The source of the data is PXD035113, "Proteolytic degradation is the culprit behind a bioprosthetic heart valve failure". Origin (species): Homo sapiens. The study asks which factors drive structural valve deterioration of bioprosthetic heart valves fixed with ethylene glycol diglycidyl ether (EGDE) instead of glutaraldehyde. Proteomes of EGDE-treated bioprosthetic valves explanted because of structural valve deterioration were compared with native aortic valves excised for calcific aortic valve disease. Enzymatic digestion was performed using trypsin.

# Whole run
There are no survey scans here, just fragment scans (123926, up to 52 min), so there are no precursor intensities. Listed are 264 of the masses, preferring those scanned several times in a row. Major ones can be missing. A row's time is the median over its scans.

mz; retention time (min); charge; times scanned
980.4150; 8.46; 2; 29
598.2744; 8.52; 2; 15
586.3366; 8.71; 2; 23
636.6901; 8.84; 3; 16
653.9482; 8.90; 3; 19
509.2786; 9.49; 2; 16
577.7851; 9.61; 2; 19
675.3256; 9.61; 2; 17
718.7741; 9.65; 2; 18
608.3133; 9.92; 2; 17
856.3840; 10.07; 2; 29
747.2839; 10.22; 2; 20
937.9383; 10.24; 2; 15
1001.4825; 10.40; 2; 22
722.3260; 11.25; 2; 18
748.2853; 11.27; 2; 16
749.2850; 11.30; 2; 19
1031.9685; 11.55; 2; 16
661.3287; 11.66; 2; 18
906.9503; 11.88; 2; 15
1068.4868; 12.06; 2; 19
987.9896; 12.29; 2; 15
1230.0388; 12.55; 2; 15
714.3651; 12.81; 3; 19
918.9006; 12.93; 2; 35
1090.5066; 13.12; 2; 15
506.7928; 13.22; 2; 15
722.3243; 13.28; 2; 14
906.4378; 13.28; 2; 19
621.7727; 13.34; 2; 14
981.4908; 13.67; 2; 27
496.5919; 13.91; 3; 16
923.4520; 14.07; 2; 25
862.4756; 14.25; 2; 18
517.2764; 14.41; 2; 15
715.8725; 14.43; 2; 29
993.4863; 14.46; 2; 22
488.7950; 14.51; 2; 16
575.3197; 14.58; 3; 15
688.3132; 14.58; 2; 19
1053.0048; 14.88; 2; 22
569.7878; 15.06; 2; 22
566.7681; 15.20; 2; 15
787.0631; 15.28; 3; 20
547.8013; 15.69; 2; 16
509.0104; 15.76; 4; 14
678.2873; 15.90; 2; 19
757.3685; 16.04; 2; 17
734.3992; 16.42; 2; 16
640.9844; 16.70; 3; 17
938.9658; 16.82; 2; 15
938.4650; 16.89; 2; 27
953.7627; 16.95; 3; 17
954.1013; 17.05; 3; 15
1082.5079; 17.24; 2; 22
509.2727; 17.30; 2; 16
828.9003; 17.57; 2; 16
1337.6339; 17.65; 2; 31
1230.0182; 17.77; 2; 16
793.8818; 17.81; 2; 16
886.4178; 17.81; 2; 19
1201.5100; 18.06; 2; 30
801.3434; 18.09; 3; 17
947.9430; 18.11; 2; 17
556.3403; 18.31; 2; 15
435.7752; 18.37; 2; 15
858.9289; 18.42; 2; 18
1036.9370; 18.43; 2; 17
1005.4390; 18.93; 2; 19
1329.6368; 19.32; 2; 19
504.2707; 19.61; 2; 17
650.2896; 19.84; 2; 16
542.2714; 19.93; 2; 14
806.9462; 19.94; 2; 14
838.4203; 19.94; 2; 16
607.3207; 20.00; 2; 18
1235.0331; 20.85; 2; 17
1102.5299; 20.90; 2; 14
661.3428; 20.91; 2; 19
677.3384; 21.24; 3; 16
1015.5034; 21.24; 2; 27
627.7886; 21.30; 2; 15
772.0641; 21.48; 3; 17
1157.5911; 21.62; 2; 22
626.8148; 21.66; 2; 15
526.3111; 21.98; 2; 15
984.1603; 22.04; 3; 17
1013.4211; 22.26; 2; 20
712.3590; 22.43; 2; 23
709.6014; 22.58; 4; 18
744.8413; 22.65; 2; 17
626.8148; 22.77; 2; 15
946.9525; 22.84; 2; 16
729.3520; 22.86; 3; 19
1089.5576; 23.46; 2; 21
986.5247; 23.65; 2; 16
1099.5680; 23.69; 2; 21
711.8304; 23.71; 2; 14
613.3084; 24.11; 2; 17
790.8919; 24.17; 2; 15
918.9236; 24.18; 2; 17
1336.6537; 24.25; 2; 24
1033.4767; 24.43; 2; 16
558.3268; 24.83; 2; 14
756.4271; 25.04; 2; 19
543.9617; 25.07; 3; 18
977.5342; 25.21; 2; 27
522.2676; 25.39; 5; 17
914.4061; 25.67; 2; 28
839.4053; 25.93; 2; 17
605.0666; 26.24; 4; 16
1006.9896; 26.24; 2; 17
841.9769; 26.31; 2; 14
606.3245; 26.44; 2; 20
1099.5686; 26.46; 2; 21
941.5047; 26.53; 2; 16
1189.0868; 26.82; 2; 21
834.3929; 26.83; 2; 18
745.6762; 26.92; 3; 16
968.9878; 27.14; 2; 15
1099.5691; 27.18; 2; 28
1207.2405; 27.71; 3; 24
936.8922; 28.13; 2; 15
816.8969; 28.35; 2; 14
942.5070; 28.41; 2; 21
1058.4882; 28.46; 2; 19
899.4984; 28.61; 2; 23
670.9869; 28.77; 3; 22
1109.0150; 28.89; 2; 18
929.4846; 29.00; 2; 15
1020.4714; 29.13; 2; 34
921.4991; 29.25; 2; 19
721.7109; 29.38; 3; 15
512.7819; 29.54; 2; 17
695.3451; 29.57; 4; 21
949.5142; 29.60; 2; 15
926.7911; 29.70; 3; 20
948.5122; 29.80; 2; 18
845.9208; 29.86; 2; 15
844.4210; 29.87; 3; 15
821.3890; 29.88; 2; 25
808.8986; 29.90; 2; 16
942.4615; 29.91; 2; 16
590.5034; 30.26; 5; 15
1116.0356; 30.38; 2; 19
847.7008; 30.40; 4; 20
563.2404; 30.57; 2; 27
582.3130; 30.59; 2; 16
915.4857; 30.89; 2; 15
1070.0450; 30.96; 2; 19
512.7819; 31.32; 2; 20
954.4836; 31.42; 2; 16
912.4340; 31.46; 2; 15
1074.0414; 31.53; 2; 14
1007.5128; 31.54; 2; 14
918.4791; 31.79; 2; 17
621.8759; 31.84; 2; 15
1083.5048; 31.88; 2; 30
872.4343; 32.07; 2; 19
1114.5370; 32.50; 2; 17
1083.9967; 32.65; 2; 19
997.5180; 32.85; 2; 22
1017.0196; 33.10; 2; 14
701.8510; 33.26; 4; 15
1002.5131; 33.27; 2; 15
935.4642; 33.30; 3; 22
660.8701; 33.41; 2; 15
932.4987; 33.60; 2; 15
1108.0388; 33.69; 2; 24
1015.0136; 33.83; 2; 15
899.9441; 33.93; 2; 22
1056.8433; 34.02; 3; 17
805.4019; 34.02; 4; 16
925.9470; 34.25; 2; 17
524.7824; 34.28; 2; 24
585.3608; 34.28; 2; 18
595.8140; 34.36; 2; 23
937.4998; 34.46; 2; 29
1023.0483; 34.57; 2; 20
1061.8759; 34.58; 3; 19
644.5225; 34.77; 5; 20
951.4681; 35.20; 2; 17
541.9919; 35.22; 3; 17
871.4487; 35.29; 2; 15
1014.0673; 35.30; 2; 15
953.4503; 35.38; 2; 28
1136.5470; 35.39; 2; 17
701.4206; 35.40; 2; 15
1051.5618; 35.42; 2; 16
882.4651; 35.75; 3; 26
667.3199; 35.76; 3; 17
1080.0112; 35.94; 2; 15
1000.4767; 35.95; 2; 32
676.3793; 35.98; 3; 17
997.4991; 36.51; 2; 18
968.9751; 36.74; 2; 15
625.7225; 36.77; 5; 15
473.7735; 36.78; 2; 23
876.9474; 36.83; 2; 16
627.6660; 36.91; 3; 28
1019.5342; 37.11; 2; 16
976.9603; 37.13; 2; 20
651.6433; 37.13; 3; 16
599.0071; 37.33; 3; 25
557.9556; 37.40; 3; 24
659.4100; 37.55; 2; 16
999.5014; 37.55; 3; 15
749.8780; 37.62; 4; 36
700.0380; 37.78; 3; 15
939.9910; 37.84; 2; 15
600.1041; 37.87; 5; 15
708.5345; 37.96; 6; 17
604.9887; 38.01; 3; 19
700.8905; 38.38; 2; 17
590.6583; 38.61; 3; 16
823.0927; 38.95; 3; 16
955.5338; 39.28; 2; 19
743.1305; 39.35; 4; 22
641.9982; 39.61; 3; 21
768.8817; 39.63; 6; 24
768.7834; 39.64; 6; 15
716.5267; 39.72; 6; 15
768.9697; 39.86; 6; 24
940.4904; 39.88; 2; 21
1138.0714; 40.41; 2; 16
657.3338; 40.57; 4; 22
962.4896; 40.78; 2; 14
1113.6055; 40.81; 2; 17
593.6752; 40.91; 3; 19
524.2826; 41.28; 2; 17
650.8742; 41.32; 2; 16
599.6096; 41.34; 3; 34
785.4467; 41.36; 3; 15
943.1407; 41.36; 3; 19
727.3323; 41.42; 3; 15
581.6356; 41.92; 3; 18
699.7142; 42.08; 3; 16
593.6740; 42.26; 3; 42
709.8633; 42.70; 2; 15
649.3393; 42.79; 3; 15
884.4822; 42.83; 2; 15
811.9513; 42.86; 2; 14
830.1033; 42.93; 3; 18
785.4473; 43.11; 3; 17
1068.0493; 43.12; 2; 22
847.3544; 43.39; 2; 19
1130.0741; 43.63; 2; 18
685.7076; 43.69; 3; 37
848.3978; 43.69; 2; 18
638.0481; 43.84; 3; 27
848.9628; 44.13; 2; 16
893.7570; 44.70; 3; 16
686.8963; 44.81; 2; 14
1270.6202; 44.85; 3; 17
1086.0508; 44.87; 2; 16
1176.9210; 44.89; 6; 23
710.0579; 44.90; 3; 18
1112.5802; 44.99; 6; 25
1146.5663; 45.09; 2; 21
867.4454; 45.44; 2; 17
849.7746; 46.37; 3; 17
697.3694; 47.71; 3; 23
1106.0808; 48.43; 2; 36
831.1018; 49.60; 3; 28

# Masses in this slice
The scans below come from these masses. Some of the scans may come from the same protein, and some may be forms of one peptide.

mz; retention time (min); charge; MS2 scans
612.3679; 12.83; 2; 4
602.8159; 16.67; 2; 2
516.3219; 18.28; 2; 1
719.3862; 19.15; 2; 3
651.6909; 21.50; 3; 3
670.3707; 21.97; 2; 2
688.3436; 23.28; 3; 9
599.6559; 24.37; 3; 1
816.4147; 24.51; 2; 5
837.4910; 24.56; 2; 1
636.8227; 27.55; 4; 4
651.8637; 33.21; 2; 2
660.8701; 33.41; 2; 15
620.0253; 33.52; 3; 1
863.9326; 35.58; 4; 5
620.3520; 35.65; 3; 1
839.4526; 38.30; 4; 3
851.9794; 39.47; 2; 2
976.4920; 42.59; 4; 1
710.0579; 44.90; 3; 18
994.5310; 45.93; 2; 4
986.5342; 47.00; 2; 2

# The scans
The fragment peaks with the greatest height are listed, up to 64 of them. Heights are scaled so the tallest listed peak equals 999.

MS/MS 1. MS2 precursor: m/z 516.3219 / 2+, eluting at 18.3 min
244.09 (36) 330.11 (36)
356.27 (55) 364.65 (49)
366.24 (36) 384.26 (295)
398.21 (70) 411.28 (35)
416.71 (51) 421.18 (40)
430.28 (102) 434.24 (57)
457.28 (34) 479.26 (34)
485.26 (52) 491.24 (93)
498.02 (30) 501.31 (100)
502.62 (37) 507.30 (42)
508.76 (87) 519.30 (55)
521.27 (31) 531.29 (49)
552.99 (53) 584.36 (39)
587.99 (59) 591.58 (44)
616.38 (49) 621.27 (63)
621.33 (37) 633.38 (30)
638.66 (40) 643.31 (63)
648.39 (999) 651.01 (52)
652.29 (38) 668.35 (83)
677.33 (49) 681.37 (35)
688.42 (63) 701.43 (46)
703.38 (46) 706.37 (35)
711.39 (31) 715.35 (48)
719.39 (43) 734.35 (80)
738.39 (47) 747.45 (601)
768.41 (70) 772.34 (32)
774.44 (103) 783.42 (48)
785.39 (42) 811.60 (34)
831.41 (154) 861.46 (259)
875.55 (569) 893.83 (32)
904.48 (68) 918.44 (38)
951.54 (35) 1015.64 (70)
Peptide: GVKVFAVGVR
Confidence in the match: 99%
From: Collagen alpha-3(VI) chain (COL6A3, P12111)
Peaks accounted for: b4-H2O at 366.24, b4 at 384.26, y4 at 430.28, y5 at 501.31, b6-H2O at 584.36, y6 at 648.39, b7 at 701.43, y7 at 747.45, y8 at 875.55

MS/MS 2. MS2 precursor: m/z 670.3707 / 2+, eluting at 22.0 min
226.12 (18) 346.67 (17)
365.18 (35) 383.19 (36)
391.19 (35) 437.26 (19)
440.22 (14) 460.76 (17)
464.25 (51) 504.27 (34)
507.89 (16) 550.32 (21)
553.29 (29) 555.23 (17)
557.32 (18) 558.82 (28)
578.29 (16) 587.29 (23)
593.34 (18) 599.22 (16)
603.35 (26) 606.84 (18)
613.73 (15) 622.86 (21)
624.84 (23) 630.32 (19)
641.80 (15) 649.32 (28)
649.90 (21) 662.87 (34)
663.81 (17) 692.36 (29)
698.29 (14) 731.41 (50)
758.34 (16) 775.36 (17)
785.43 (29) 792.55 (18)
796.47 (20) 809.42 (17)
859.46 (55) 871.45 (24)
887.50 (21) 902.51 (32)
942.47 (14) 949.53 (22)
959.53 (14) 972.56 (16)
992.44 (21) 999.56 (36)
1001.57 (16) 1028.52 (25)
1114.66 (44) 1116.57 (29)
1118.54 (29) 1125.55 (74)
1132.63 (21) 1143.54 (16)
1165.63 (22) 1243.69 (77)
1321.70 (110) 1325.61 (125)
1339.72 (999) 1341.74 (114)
Peptide: QLGT(-h2o)VQQVISER
Confidence in the match: 35%
From: Collagen alpha-3(VI) chain (COL6A3, P12111), if the peptide is right
Peaks accounted for: b4-NH3 at 365.18, y3 at 391.19, b5-NH3 at 464.25, y5 at 603.35, y6 at 731.41, y7 at 859.46, b9 at 949.53, b11 at 1165.63

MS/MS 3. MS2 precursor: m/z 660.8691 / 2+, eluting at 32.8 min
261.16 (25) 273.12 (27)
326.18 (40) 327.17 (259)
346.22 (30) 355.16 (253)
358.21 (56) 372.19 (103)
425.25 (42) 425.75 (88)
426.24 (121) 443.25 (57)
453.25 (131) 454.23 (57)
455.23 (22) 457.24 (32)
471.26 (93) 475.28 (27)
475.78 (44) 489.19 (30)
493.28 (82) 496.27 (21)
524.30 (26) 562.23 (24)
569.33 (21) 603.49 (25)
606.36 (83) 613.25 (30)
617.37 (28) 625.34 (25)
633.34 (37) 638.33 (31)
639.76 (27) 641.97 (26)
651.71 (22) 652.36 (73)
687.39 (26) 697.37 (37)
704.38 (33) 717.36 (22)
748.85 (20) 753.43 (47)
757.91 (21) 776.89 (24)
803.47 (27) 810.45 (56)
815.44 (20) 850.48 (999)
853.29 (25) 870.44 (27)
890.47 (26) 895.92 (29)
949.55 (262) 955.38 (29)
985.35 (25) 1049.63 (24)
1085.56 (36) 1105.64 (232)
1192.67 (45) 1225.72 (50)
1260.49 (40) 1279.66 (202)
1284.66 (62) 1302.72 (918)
Peptide: QSGVVPFIFQAK
Confidence in the match: 99%
From: Collagen alpha-3(VI) chain (COL6A3, P12111)
Peaks accounted for: b3 at 273.12, b4-NH3 at 355.16, int. PFI at 358.21, b4 at 372.19, b5-H2O at 453.25, b5-NH3 at 454.23, b5 at 471.26, y8 2+ at 475.28, y4 at 493.28, y5 at 606.36, int. PFIFQ at 633.34, precursor-NH3 2+ at 652.36, b7-H2O at 697.37, y6 at 753.43, b8-H2O at 810.45, y7 at 850.48, y8 at 949.55, y10 at 1105.64, y11 at 1192.67

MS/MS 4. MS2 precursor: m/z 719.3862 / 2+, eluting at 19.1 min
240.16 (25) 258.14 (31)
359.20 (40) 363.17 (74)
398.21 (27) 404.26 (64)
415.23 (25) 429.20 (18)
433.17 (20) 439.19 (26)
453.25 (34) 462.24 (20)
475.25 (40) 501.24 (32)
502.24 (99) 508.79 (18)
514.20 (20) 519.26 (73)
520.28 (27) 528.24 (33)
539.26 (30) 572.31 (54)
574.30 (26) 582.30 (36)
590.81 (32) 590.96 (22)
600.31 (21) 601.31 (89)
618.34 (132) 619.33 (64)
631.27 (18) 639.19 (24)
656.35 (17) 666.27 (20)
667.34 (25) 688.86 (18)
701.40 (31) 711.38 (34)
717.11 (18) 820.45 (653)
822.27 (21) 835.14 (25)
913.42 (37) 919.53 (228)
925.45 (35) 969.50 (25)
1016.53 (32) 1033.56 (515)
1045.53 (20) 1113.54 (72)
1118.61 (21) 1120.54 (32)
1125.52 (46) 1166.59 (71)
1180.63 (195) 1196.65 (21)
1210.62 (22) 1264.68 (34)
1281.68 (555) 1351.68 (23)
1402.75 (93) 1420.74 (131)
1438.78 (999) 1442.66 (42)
Peptide: GVTFNVTTVDTKR
Confidence in the match: 99%
From: Chloride intracellular channel protein 1 (CLIC1, O00299)
Peaks accounted for: b3 at 258.14, int. TFN at 363.17, y3 at 404.26, int. VTFN at 462.24, b5-H2O at 501.24, b5-NH3 at 502.24, b5 at 519.26, y10-NH3 2+ at 582.30, y10 2+ at 590.81, b6-H2O at 600.31, y6-H2O at 701.40, y7 at 820.45, y8 at 919.53, y9-NH3 at 1016.53, y9 at 1033.56, y10 at 1180.63, y11 at 1281.68

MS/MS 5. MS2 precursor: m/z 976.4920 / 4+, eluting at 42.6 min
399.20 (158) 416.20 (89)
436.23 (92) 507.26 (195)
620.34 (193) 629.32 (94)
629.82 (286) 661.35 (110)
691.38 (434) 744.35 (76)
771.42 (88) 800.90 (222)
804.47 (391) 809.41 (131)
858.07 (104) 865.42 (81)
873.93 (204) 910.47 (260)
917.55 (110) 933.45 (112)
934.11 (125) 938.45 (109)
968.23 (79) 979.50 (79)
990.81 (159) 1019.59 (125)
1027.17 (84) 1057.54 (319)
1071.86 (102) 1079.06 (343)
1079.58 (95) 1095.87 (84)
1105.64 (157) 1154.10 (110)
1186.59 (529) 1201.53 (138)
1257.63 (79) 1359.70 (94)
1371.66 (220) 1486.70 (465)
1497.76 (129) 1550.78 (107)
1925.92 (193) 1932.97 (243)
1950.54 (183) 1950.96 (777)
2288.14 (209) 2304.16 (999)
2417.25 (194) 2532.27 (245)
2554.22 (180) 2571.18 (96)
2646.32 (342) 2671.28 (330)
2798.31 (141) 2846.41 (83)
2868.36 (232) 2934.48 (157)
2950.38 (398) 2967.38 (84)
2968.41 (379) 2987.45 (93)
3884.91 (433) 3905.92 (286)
Peptide: YGVKPHDIFEANDLFENTNHTQVQSTLLALASMAK
Confidence in the match: 99%
From: Calponin-1 (CNN1, P51911)
Peaks accounted for: b7 2+ at 399.20, y4 at 436.23, y5 at 507.26, y6 at 620.34, b11 2+ at 629.32, y7 at 691.38, y8 at 804.47, b15-NH3 2+ at 865.42, b15 2+ at 873.93, b8 at 910.47, y9 at 917.55, b24 3+ at 933.45, b16 2+ at 938.45, b9 at 1057.54, y20 2+ at 1079.06, y11 at 1105.64, b10 at 1186.59, b11 at 1257.63, b12 at 1371.66, b13 at 1486.70, y21 at 2304.16, y22 at 2417.25, y23 at 2532.27, b22 at 2571.18, y24 at 2646.32, b24 at 2798.31, y26 at 2846.41, b25-NH3 at 2868.36, b26-H2O at 2968.41

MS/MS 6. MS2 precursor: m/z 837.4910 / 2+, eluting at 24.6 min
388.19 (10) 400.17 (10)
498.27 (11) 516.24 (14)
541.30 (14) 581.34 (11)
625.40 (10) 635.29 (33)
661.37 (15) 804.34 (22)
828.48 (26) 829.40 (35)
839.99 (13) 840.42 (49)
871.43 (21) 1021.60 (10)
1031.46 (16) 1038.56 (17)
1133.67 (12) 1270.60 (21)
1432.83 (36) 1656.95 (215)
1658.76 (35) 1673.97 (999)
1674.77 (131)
Peptide: QIIDAINKVVYKGGR
Confidence in the match: 60%
From: Collagen alpha-3(VI) chain (COL6A3, P12111), if the peptide is right
Peaks accounted for: b5 at 541.30, precursor-H2O 2+ at 828.48, y10 at 1133.67, y13 at 1432.83, precursor at 1673.97

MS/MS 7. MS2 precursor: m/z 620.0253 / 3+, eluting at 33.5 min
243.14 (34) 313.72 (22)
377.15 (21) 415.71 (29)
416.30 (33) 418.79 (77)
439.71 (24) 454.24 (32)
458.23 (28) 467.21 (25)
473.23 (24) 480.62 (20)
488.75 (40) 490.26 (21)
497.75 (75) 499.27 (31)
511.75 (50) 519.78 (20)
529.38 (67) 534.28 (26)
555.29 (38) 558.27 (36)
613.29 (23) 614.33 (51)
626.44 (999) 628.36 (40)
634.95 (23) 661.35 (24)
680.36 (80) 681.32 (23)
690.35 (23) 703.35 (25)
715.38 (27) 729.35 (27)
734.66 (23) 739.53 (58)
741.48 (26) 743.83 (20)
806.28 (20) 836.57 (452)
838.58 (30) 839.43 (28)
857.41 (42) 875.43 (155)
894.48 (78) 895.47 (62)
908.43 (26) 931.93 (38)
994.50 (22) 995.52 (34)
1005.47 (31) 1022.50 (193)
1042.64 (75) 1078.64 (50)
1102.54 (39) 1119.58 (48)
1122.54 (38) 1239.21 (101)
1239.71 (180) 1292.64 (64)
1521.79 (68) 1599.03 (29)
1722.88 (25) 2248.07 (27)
Peptide: FNDKLAEGFPLPLLKR
Confidence in the match: 90%
From: Lipopolysaccharide-binding protein (LBP, P18428)
Peaks accounted for: y5 2+ at 313.72, b3 at 377.15, y3 at 416.30, y7 2+ at 418.79, b9 2+ at 511.75, y4 at 529.38, y5 at 626.44, y7 at 836.57, b8 at 875.43, a9 at 994.50, b9-NH3 at 1005.47, b9 at 1022.50

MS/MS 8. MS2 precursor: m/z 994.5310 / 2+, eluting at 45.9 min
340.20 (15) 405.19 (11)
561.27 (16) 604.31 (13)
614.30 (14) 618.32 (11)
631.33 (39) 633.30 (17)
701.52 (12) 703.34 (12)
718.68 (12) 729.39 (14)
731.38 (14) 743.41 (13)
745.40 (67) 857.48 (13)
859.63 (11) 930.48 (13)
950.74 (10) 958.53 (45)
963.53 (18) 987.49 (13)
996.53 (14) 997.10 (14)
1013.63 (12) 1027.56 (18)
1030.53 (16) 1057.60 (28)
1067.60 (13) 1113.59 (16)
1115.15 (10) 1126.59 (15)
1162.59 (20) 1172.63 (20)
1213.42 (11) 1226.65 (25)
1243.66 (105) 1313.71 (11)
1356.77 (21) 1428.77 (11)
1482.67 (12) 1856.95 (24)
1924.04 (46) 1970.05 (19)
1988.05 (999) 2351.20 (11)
Peptide: VGLSGM(ox)AIADVTLLSGFHAL
Confidence in the match: 99%
From: Complement C4-B (C4B, P0C0L5) (or a close relative)
Peaks accounted for: y3 at 340.20, b6 at 561.27, b7-H2O at 614.30, y6 at 631.33, b8 at 745.40, y8 at 857.48, y9 at 958.53, b11 at 1030.53, y10 at 1057.60, y11 at 1172.63, b13-H2O at 1226.65, y12 at 1243.66, y13 at 1356.77, b19 at 1856.95, precursor at 1988.05

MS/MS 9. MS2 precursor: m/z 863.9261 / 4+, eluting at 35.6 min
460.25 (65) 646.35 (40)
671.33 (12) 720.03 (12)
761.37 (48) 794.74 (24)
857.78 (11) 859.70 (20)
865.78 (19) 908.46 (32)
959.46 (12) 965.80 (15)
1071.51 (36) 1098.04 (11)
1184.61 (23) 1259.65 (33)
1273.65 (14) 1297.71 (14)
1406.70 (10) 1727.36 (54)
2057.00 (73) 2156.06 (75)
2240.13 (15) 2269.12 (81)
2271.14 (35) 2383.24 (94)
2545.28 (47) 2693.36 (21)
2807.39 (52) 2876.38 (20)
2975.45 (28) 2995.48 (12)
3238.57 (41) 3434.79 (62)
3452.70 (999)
Peptide: LTSLSDRYVSHFETEGPHVLLYFDSVPTSR
Confidence in the match: 90%
From: Complement C4-B (C4B, P0C0L5) (or a close relative)
Peaks accounted for: y4 at 460.25, y6 at 646.35, y7 at 761.37, b21 3+ at 794.74, y8 at 908.46, y9 at 1071.51, y10 at 1184.61, b11 at 1259.65, b12 at 1406.70, b18 at 2057.00, b19 at 2156.06, b20 at 2269.12, b22 at 2545.28, b24 at 2807.39, b25-H2O at 2876.38, b26-H2O at 2975.45, y28 at 3238.57, precursor at 3452.70

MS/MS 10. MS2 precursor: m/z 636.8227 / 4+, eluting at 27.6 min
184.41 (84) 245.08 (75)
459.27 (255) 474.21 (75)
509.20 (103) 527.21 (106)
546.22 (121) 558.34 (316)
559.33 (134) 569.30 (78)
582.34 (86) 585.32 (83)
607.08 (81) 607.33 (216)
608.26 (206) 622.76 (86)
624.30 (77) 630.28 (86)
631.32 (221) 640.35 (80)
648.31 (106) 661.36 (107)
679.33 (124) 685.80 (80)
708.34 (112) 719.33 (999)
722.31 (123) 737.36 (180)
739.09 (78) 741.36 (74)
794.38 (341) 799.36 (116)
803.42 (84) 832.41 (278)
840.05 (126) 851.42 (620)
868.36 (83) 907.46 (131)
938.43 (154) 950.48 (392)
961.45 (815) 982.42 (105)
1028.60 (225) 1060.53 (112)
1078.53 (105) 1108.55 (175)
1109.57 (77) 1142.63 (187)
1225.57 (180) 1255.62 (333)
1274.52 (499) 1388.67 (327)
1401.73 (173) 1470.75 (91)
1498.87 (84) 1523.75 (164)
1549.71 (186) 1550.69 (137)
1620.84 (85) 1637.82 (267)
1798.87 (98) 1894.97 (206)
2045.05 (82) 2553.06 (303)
Peptide: TRPEFYLNSYMNKQDVVNAVR
Confidence in the match: 90%
From: Collagen alpha-3(VI) chain (COL6A3, P12111)
Peaks accounted for: y4 at 459.27, y5 at 558.34, b5 at 631.32, b6 at 794.38, b7 at 907.46, y9 at 1028.60, b9 at 1108.55, y10 at 1142.63, y13 at 1523.75, y14 at 1637.82

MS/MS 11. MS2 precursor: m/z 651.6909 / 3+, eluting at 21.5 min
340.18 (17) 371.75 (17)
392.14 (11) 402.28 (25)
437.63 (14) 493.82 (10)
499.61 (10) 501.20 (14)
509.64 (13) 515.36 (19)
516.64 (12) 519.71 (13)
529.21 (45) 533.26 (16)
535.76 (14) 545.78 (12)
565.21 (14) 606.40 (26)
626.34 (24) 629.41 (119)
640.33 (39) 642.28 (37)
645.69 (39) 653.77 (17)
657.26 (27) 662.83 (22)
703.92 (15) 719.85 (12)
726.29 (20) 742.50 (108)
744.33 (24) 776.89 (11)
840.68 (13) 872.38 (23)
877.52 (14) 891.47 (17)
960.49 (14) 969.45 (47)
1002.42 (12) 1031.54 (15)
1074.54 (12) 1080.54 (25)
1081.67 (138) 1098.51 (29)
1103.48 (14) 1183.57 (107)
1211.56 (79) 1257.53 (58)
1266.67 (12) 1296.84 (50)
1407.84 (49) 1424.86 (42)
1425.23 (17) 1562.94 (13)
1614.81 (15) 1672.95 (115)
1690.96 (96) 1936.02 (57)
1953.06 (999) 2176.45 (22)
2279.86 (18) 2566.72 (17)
Peptide: FDEHQSKPEILNLVKR
Confidence in the match: 99%
From: Collagen alpha-3(VI) chain (COL6A3, P12111)
Peaks accounted for: int. PEI at 340.18, y6 2+ at 371.75, b3 at 392.14, y3 at 402.28, a4 at 501.20, y4 at 515.36, b4 at 529.21, y5 at 629.41, precursor-H2O 3+ at 645.69, b5 at 657.26, b11 2+ at 662.83, y12-H2O 2+ at 703.92, b12 2+ at 719.85, b6-H2O at 726.29, y6 at 742.50, b7 at 872.38, b8 at 969.45, y9 at 1081.67, a10 at 1183.57, b10 at 1211.56, y12-NH3 at 1407.84, y12 at 1424.86, y14-H2O at 1672.95, y14 at 1690.96, precursor at 1953.06

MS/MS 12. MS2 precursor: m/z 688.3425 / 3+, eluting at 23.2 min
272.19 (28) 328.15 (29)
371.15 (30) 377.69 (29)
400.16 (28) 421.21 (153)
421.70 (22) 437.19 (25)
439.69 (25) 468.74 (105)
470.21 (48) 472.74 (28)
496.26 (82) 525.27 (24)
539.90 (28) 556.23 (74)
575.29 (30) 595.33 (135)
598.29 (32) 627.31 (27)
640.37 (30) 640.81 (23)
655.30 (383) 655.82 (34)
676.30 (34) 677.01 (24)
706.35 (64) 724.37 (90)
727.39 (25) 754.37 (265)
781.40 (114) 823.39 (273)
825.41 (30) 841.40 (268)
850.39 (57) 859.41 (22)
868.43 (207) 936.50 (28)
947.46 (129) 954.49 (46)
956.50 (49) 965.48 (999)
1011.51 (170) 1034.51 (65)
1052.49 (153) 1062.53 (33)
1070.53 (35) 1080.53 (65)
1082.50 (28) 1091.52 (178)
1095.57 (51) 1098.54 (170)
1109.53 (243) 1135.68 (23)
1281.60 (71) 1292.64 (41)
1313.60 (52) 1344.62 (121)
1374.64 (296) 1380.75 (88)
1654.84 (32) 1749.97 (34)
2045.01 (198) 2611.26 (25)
Peptide: NLGLYYDNRIRMYSER
Confidence in the match: 60%
From: Ubiquitin-protein ligase E3A (UBE3A, Q05086), if the peptide is right
Peaks accounted for: y6 2+ at 421.21, y7-H2O 2+ at 468.74, b6-H2O at 706.35, b6 at 724.37, y6-H2O at 823.39, y6 at 841.40, y7 at 954.49, b9-H2O at 1091.52, b13-H2O at 1654.84

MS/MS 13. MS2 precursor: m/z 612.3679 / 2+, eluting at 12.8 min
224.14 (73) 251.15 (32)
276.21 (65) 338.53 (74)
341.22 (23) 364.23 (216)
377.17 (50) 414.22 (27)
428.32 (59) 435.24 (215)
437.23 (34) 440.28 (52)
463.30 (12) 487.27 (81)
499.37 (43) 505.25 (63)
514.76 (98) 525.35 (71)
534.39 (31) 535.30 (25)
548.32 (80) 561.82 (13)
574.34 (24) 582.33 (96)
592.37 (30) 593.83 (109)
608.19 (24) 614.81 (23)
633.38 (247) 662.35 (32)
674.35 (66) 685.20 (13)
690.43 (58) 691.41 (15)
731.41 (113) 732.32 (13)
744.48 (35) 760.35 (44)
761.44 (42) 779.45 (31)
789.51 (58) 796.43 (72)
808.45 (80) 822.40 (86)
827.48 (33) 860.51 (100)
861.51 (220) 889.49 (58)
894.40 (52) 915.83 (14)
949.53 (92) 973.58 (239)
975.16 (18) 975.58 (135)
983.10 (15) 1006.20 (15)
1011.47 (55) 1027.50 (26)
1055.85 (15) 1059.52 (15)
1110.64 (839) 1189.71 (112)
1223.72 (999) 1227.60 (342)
Peptide: LHIVQVVC(cam)KK
Confidence in the match: 99%
From: Chloride intracellular channel protein 1 (CLIC1, O00299)
Peaks accounted for: b2 at 251.15, int. IVQ at 341.22, b3 at 364.23, y3 at 435.24, b4 at 463.30, int. VVC(cam)K at 487.27, b5-NH3 at 574.34, y5 at 633.38, b6 at 690.43, y6 at 761.44, y7 at 860.51, b8 at 949.53, y8 at 973.58

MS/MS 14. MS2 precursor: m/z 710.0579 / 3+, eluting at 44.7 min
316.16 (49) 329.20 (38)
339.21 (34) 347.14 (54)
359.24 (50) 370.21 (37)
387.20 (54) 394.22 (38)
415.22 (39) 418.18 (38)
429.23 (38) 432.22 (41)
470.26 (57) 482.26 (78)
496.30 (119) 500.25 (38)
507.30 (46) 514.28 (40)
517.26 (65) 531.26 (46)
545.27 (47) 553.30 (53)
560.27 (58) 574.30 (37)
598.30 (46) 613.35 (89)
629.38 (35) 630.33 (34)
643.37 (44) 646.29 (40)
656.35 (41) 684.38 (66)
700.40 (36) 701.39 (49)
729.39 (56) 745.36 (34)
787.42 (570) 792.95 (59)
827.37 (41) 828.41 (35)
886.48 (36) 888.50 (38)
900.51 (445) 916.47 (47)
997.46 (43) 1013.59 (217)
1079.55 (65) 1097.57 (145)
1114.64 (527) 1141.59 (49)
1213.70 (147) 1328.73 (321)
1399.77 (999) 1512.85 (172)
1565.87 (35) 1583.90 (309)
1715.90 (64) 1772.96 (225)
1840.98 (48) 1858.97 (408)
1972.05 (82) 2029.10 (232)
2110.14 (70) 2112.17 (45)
Peptide: VGLSGMAIADVTLLSGFHALR
Confidence in the match: 99%
From: Complement C4-B (C4B, P0C0L5) (or a close relative)
Peaks accounted for: int. SGMA at 347.14, y3 at 359.24, y7 2+ at 394.22, y4 at 496.30, y9 2+ at 507.30, b6 at 545.27, b7-H2O at 598.30, y5 at 643.37, y12-NH3 2+ at 656.35, y6 at 700.40, b8 at 729.39, y7 at 787.42, y17 2+ at 886.48, y8 at 900.51, y9 at 1013.59, b12-H2O at 1097.57, y10 at 1114.64, y11 at 1213.70, y12 at 1328.73, y13 at 1399.77, y14 at 1512.85, y15-H2O at 1565.87, y15 at 1583.90, b19 at 1840.98, y18 at 1858.97, y19 at 1972.05, y20 at 2029.10

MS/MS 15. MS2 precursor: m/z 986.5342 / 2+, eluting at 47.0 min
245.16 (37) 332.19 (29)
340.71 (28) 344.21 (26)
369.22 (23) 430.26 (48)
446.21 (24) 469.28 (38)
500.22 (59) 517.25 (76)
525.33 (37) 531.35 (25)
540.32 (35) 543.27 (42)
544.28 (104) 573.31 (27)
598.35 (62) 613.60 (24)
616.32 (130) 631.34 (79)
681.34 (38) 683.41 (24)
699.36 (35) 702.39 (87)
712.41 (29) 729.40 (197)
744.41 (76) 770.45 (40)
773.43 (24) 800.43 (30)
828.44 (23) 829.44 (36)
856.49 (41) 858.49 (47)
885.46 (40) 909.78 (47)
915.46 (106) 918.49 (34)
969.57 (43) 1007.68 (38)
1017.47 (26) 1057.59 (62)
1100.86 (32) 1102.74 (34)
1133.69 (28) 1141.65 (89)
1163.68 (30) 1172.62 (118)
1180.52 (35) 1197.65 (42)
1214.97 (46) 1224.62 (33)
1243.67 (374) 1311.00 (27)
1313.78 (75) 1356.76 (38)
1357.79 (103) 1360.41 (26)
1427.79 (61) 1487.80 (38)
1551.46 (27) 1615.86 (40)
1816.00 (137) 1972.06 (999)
Compared with scan 8, this peptide measures about 15.99 Da lighter. The peaks in common include scan 8's y10, y11, y12 and y13. Moved by the same mass: that scan's b8 to 729.40.
Peptide: VGLSGMAIADVTLLSGFHAL
Confidence in the match: 99%
From: Complement C4-B (C4B, P0C0L5) (or a close relative)
Peaks accounted for: y5 at 544.28, b7 at 616.32, b8 at 729.40, y7 at 744.41, b9 at 800.43, b18 2+ at 885.46, b10 at 915.46, y10 at 1057.59, y11 at 1172.62, y12 at 1243.67, y13 at 1356.76, y14 at 1427.79, y16 at 1615.86, y18 at 1816.00, precursor at 1972.06

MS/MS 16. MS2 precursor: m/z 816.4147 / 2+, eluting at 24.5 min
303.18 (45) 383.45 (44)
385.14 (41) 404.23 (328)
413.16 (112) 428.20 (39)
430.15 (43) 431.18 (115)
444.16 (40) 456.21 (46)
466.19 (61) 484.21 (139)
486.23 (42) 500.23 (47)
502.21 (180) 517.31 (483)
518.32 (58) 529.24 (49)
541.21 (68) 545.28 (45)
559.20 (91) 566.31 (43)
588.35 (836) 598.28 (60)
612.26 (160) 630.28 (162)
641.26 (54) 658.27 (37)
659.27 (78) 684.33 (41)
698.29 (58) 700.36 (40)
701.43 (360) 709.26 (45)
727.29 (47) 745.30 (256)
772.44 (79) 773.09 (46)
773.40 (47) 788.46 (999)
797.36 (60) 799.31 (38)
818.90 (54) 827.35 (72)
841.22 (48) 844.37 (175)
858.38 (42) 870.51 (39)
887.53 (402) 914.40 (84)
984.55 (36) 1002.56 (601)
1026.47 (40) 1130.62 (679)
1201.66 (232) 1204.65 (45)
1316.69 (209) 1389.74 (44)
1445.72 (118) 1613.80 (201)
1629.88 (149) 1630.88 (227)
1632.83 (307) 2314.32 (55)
Peptide: SVEDAQDVSLALTQR
Confidence in the match: 99%
From: Collagen alpha-3(VI) chain (COL6A3, P12111)
Peaks accounted for: y2 at 303.18, y3 at 404.23, b4 at 431.18, b5-H2O at 484.21, b5 at 502.21, y4 at 517.31, y5 at 588.35, b6-H2O at 612.26, b6 at 630.28, y6 at 701.43, b7-H2O at 727.29, b7 at 745.30, y7 at 788.46, b8-NH3 at 827.35, b8 at 844.37, y8-NH3 at 870.51, y8 at 887.53, y9-H2O at 984.55, y9 at 1002.56, b10-H2O at 1026.47, y10 at 1130.62, y11 at 1201.66, y12 at 1316.69, y13 at 1445.72

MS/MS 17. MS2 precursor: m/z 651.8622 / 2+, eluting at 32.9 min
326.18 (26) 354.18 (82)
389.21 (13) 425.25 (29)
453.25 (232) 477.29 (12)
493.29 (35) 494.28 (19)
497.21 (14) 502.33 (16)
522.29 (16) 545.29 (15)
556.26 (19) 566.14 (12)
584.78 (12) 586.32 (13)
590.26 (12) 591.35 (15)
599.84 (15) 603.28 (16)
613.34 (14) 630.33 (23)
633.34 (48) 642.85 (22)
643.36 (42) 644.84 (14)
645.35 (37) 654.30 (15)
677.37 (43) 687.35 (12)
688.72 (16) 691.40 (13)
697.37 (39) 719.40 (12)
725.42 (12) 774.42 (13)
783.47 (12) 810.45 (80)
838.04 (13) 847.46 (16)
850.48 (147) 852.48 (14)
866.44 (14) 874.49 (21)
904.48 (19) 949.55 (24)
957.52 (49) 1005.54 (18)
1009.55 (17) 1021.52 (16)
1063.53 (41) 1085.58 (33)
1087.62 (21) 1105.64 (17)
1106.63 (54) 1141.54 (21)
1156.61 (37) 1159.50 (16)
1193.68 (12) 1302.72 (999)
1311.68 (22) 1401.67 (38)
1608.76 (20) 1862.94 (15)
Compared with scan 3, the neutral mass is about 18.01 Da lighter. The peaks in common include that scan's y7, y8 and y10. Moved by the same mass: scan 3's b4 to 354.18, b5 to 453.25.
Peptide: QS(-h2o)GVVPFIFQAK
Confidence in the match: 85%
From: Collagen alpha-3(VI) chain (COL6A3, P12111)
Peaks accounted for: a4 at 326.18, b4 at 354.18, b5 at 453.25, int. PFIFQ at 633.34, precursor-NH3 2+ at 643.36, b7 at 697.37, b8 at 810.45, y7 at 850.48, y8 at 949.55, b9 at 957.52, b10 at 1085.58, y10 at 1105.64, b11 at 1156.61, precursor at 1302.72

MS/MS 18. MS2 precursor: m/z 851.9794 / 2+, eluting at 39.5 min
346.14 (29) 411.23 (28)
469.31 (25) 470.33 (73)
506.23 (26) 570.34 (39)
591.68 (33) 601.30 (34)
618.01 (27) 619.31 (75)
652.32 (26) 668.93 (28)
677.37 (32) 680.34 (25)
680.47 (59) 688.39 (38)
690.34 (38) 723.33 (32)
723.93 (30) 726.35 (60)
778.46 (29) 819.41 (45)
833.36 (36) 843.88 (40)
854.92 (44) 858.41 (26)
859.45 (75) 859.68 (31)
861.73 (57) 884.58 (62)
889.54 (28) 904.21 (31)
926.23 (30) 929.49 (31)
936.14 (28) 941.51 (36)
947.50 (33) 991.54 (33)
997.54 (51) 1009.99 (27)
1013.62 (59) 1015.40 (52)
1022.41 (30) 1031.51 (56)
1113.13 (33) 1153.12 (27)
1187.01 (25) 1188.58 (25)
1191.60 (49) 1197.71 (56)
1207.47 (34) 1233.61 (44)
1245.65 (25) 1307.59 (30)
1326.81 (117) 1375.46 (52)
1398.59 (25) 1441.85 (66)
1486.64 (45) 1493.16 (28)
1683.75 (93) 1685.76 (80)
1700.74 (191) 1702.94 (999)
Peptide: FN(deam)DKLAEGFPLPLLK
Confidence in the match: 40%
From: Lipopolysaccharide-binding protein (LBP, P18428), if the peptide is right
Peaks accounted for: y4 at 470.33, b4 at 506.23, b5-H2O at 601.30, b5 at 619.31, y6 at 680.47, b6 at 690.34, b8-H2O at 858.41, y11 at 1197.71, b11 at 1233.61, precursor at 1702.94

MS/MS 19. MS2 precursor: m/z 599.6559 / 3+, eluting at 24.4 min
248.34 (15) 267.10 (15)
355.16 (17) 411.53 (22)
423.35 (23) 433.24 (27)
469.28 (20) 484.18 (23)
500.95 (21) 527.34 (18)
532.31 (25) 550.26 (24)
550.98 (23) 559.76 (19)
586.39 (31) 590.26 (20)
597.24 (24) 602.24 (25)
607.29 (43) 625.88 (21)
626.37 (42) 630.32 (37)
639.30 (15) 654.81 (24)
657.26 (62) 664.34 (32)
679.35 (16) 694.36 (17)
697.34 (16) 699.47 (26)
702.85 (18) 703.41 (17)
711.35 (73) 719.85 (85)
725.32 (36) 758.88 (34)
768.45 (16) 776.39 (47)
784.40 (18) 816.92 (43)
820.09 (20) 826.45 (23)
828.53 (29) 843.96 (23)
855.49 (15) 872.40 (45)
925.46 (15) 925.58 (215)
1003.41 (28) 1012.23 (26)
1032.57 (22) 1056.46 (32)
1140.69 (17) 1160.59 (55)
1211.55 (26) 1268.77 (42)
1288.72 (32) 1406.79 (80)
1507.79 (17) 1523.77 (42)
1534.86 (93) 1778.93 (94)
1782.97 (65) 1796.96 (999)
Against scan 11, the neutral mass is about 156.11 Da lighter. Shared peaks include scan 11's b5, b10 and b12 2+. Moved by the same mass: that scan's y6 to 586.39 (y5 here), y9 to 925.58 (y8 here), y12 to 1268.77 (y11 here), y14 to 1534.86 (y13 here).
Peptide: FDEHQSKPEILNLVK
Confidence in the match: 99%
From: Collagen alpha-3(VI) chain (COL6A3, P12111)
Peaks accounted for: y12 3+ at 469.28, y9 2+ at 527.34, y5 at 586.39, y11-H2O 2+ at 625.88, y11-NH3 2+ at 626.37, b5 at 657.26, y6 at 699.47, y12 2+ at 703.41, b12-NH3 2+ at 711.35, b12 2+ at 719.85, b13 2+ at 776.39, b14-H2O 2+ at 816.92, y7 at 828.53, b7 at 872.40, y8 at 925.58, y10 at 1140.69, b10 at 1211.55, y11 at 1268.77, y13 at 1534.86, precursor at 1796.96

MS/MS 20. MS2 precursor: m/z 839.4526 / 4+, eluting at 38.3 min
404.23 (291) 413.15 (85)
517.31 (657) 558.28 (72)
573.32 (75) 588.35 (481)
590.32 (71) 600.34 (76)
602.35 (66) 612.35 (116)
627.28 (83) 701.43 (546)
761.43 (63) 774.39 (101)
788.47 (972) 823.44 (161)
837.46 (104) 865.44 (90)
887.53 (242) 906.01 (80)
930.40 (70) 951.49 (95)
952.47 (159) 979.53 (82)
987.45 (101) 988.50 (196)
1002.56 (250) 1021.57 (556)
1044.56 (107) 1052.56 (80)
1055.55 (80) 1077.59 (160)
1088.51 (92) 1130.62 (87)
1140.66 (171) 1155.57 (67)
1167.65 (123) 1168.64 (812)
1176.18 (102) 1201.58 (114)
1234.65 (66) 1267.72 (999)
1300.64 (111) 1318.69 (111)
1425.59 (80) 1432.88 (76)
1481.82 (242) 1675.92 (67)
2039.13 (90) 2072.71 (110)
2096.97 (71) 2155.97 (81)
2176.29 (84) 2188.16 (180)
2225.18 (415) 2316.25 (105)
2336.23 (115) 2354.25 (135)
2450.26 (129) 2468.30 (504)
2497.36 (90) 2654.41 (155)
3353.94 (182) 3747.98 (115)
Compared with scan 16, the neutral mass is about 1722.97 Da heavier. Shared peaks include scan 16's y3, y4, y5, y6, y7, y8, y9 and y10. Shifted by that mass: that scan's b5 to 2225.18 (b21 here), b7 to 2468.30 (b23 here).
Peptide: LDQRVPQIAFVITGGKSVEDAQDVSLALTQR
Confidence in the match: 99%
From: Collagen alpha-3(VI) chain (COL6A3, P12111)
Peaks accounted for: y3 at 404.23, y4 at 517.31, y5 at 588.35, b5 at 612.35, y6 at 701.43, b14-NH3 2+ at 761.43, y7 at 788.47, b23 3+ at 823.44, b7 at 837.46, y8 at 887.53, b17 2+ at 906.01, y9 at 1002.56, b9 at 1021.57, y20 2+ at 1044.56, b20 2+ at 1077.59, y10 at 1130.62, a10 at 1140.66, b10 at 1168.64, b23 2+ at 1234.65, b11 at 1267.72, b25-H2O 2+ at 1318.69, b13 at 1481.82, b19 at 2039.13, b21 at 2225.18, y22-H2O at 2316.25, b22-NH3 at 2336.23, b23-H2O at 2450.26, b23 at 2468.30, b25 at 2654.41

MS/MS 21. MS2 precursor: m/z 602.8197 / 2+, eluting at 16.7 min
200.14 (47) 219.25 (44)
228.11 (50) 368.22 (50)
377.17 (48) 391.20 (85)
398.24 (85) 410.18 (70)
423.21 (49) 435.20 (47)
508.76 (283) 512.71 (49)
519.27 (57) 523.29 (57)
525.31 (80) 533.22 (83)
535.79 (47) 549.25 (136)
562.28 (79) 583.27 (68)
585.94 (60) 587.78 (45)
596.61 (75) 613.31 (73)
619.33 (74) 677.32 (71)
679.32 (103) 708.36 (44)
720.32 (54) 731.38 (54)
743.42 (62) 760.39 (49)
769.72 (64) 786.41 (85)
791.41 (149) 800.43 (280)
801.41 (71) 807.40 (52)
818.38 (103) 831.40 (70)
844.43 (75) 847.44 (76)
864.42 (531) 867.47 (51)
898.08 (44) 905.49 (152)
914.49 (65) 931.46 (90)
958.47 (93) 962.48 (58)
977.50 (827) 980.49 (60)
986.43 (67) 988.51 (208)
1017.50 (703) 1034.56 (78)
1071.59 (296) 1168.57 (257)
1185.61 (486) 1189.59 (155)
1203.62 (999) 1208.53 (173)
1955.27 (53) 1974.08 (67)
Peptide: NIIGLQM(ox)GTNK
Confidence in the match: 60%
From: Calponin-1 (CNN1, P51911), if the peptide is right
Peaks accounted for: a2 at 200.14, b4 at 398.24, b7 at 786.41, y7 at 807.40, y8 at 864.42, y9 at 977.50

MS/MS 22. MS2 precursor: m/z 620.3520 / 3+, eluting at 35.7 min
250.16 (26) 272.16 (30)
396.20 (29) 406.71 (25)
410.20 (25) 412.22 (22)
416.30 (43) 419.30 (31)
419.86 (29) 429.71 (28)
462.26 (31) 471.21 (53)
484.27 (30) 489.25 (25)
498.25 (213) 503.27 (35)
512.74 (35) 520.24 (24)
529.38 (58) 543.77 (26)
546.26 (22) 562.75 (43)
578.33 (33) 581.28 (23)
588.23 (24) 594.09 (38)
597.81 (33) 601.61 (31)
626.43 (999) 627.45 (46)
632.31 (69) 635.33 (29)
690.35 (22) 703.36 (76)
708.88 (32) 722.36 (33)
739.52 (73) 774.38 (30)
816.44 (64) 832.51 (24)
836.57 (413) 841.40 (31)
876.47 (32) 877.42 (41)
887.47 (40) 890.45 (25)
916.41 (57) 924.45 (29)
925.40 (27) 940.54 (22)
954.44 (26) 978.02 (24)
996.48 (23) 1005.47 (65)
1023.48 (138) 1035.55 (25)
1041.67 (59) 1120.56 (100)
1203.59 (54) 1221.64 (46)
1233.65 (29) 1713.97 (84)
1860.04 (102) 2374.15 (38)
Compared with scan 7, the neutral mass is about 0.98 Da heavier. Shared peaks include scan 7's y3, y4, y5 and y7. Moved by the same mass: scan 7's b9 to 1023.48.
Peptide: FN(deam)DKLAEGFPLPLLKR
Confidence in the match: 85%
From: Lipopolysaccharide-binding protein (LBP, P18428)
Peaks accounted for: b7 2+ at 410.20, y3 at 416.30, y4 at 529.38, y5 at 626.43, b6 at 690.35, y6 at 739.52, y7 at 836.57, b9-H2O at 1005.47, b9 at 1023.48

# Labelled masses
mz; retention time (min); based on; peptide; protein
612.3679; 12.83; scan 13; LHIVQVVC(cam)KK; CLIC1
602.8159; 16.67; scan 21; NIIGLQM(ox)GTNK (uncertain); CNN1, if the peptide is right
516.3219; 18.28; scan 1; GVKVFAVGVR; COL6A3
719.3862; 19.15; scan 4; GVTFNVTTVDTKR; CLIC1
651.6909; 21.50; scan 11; FDEHQSKPEILNLVKR; COL6A3
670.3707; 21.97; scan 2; QLGT(-h2o)VQQVISER (only a guess); COL6A3, if the peptide is right
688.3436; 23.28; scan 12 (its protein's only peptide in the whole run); NLGLYYDNRIRMYSER (uncertain); UBE3A, if the peptide is right (rests on one peptide)
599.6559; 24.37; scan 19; FDEHQSKPEILNLVK; COL6A3
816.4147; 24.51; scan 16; SVEDAQDVSLALTQR; COL6A3
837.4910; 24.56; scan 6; QIIDAINKVVYKGGR (uncertain); COL6A3, if the peptide is right
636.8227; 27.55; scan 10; TRPEFYLNSYMNKQDVVNAVR; COL6A3
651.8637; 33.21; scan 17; QS(-h2o)GVVPFIFQAK; COL6A3
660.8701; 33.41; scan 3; QSGVVPFIFQAK; COL6A3
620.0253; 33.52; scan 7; FNDKLAEGFPLPLLKR; LBP
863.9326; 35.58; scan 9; LTSLSDRYVSHFETEGPHVLLYFDSVPTSR; C4B (or a close relative)
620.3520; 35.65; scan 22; FN(deam)DKLAEGFPLPLLKR; LBP
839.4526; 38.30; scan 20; LDQRVPQIAFVITGGKSVEDAQDVSLALTQR; COL6A3
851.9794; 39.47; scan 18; FN(deam)DKLAEGFPLPLLK (only a guess); LBP, if the peptide is right
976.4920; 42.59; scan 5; YGVKPHDIFEANDLFENTNHTQVQSTLLALASMAK; CNN1
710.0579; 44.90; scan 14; VGLSGMAIADVTLLSGFHALR; C4B (or a close relative)
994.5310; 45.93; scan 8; VGLSGM(ox)AIADVTLLSGFHAL; C4B (or a close relative)
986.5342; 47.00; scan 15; VGLSGMAIADVTLLSGFHAL; C4B (or a close relative)

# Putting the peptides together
- Scans 1, 3, 10, 11, 16, 17, 19 and 20: 7 peptides of Collagen alpha-3(VI) chain (COL6A3, P12111). These scans cover residues 890-905, 965-976, 1076-1096 and 1739-1779 of its 3177 residues. Scans 2 and 6 may belong here too.
- Scans 4 and 13: 2 peptides of Chloride intracellular channel protein 1 (CLIC1, O00299). These scans cover residues 38-50 and 184-193 of its 241 residues.
- Scans 8, 9, 14 and 15: 3 peptides of Complement C4-B (C4B, P0C0L5). These scans cover residues 1478-1498 and 1504-1533 of its 1744 residues. Each could also come from a close relative.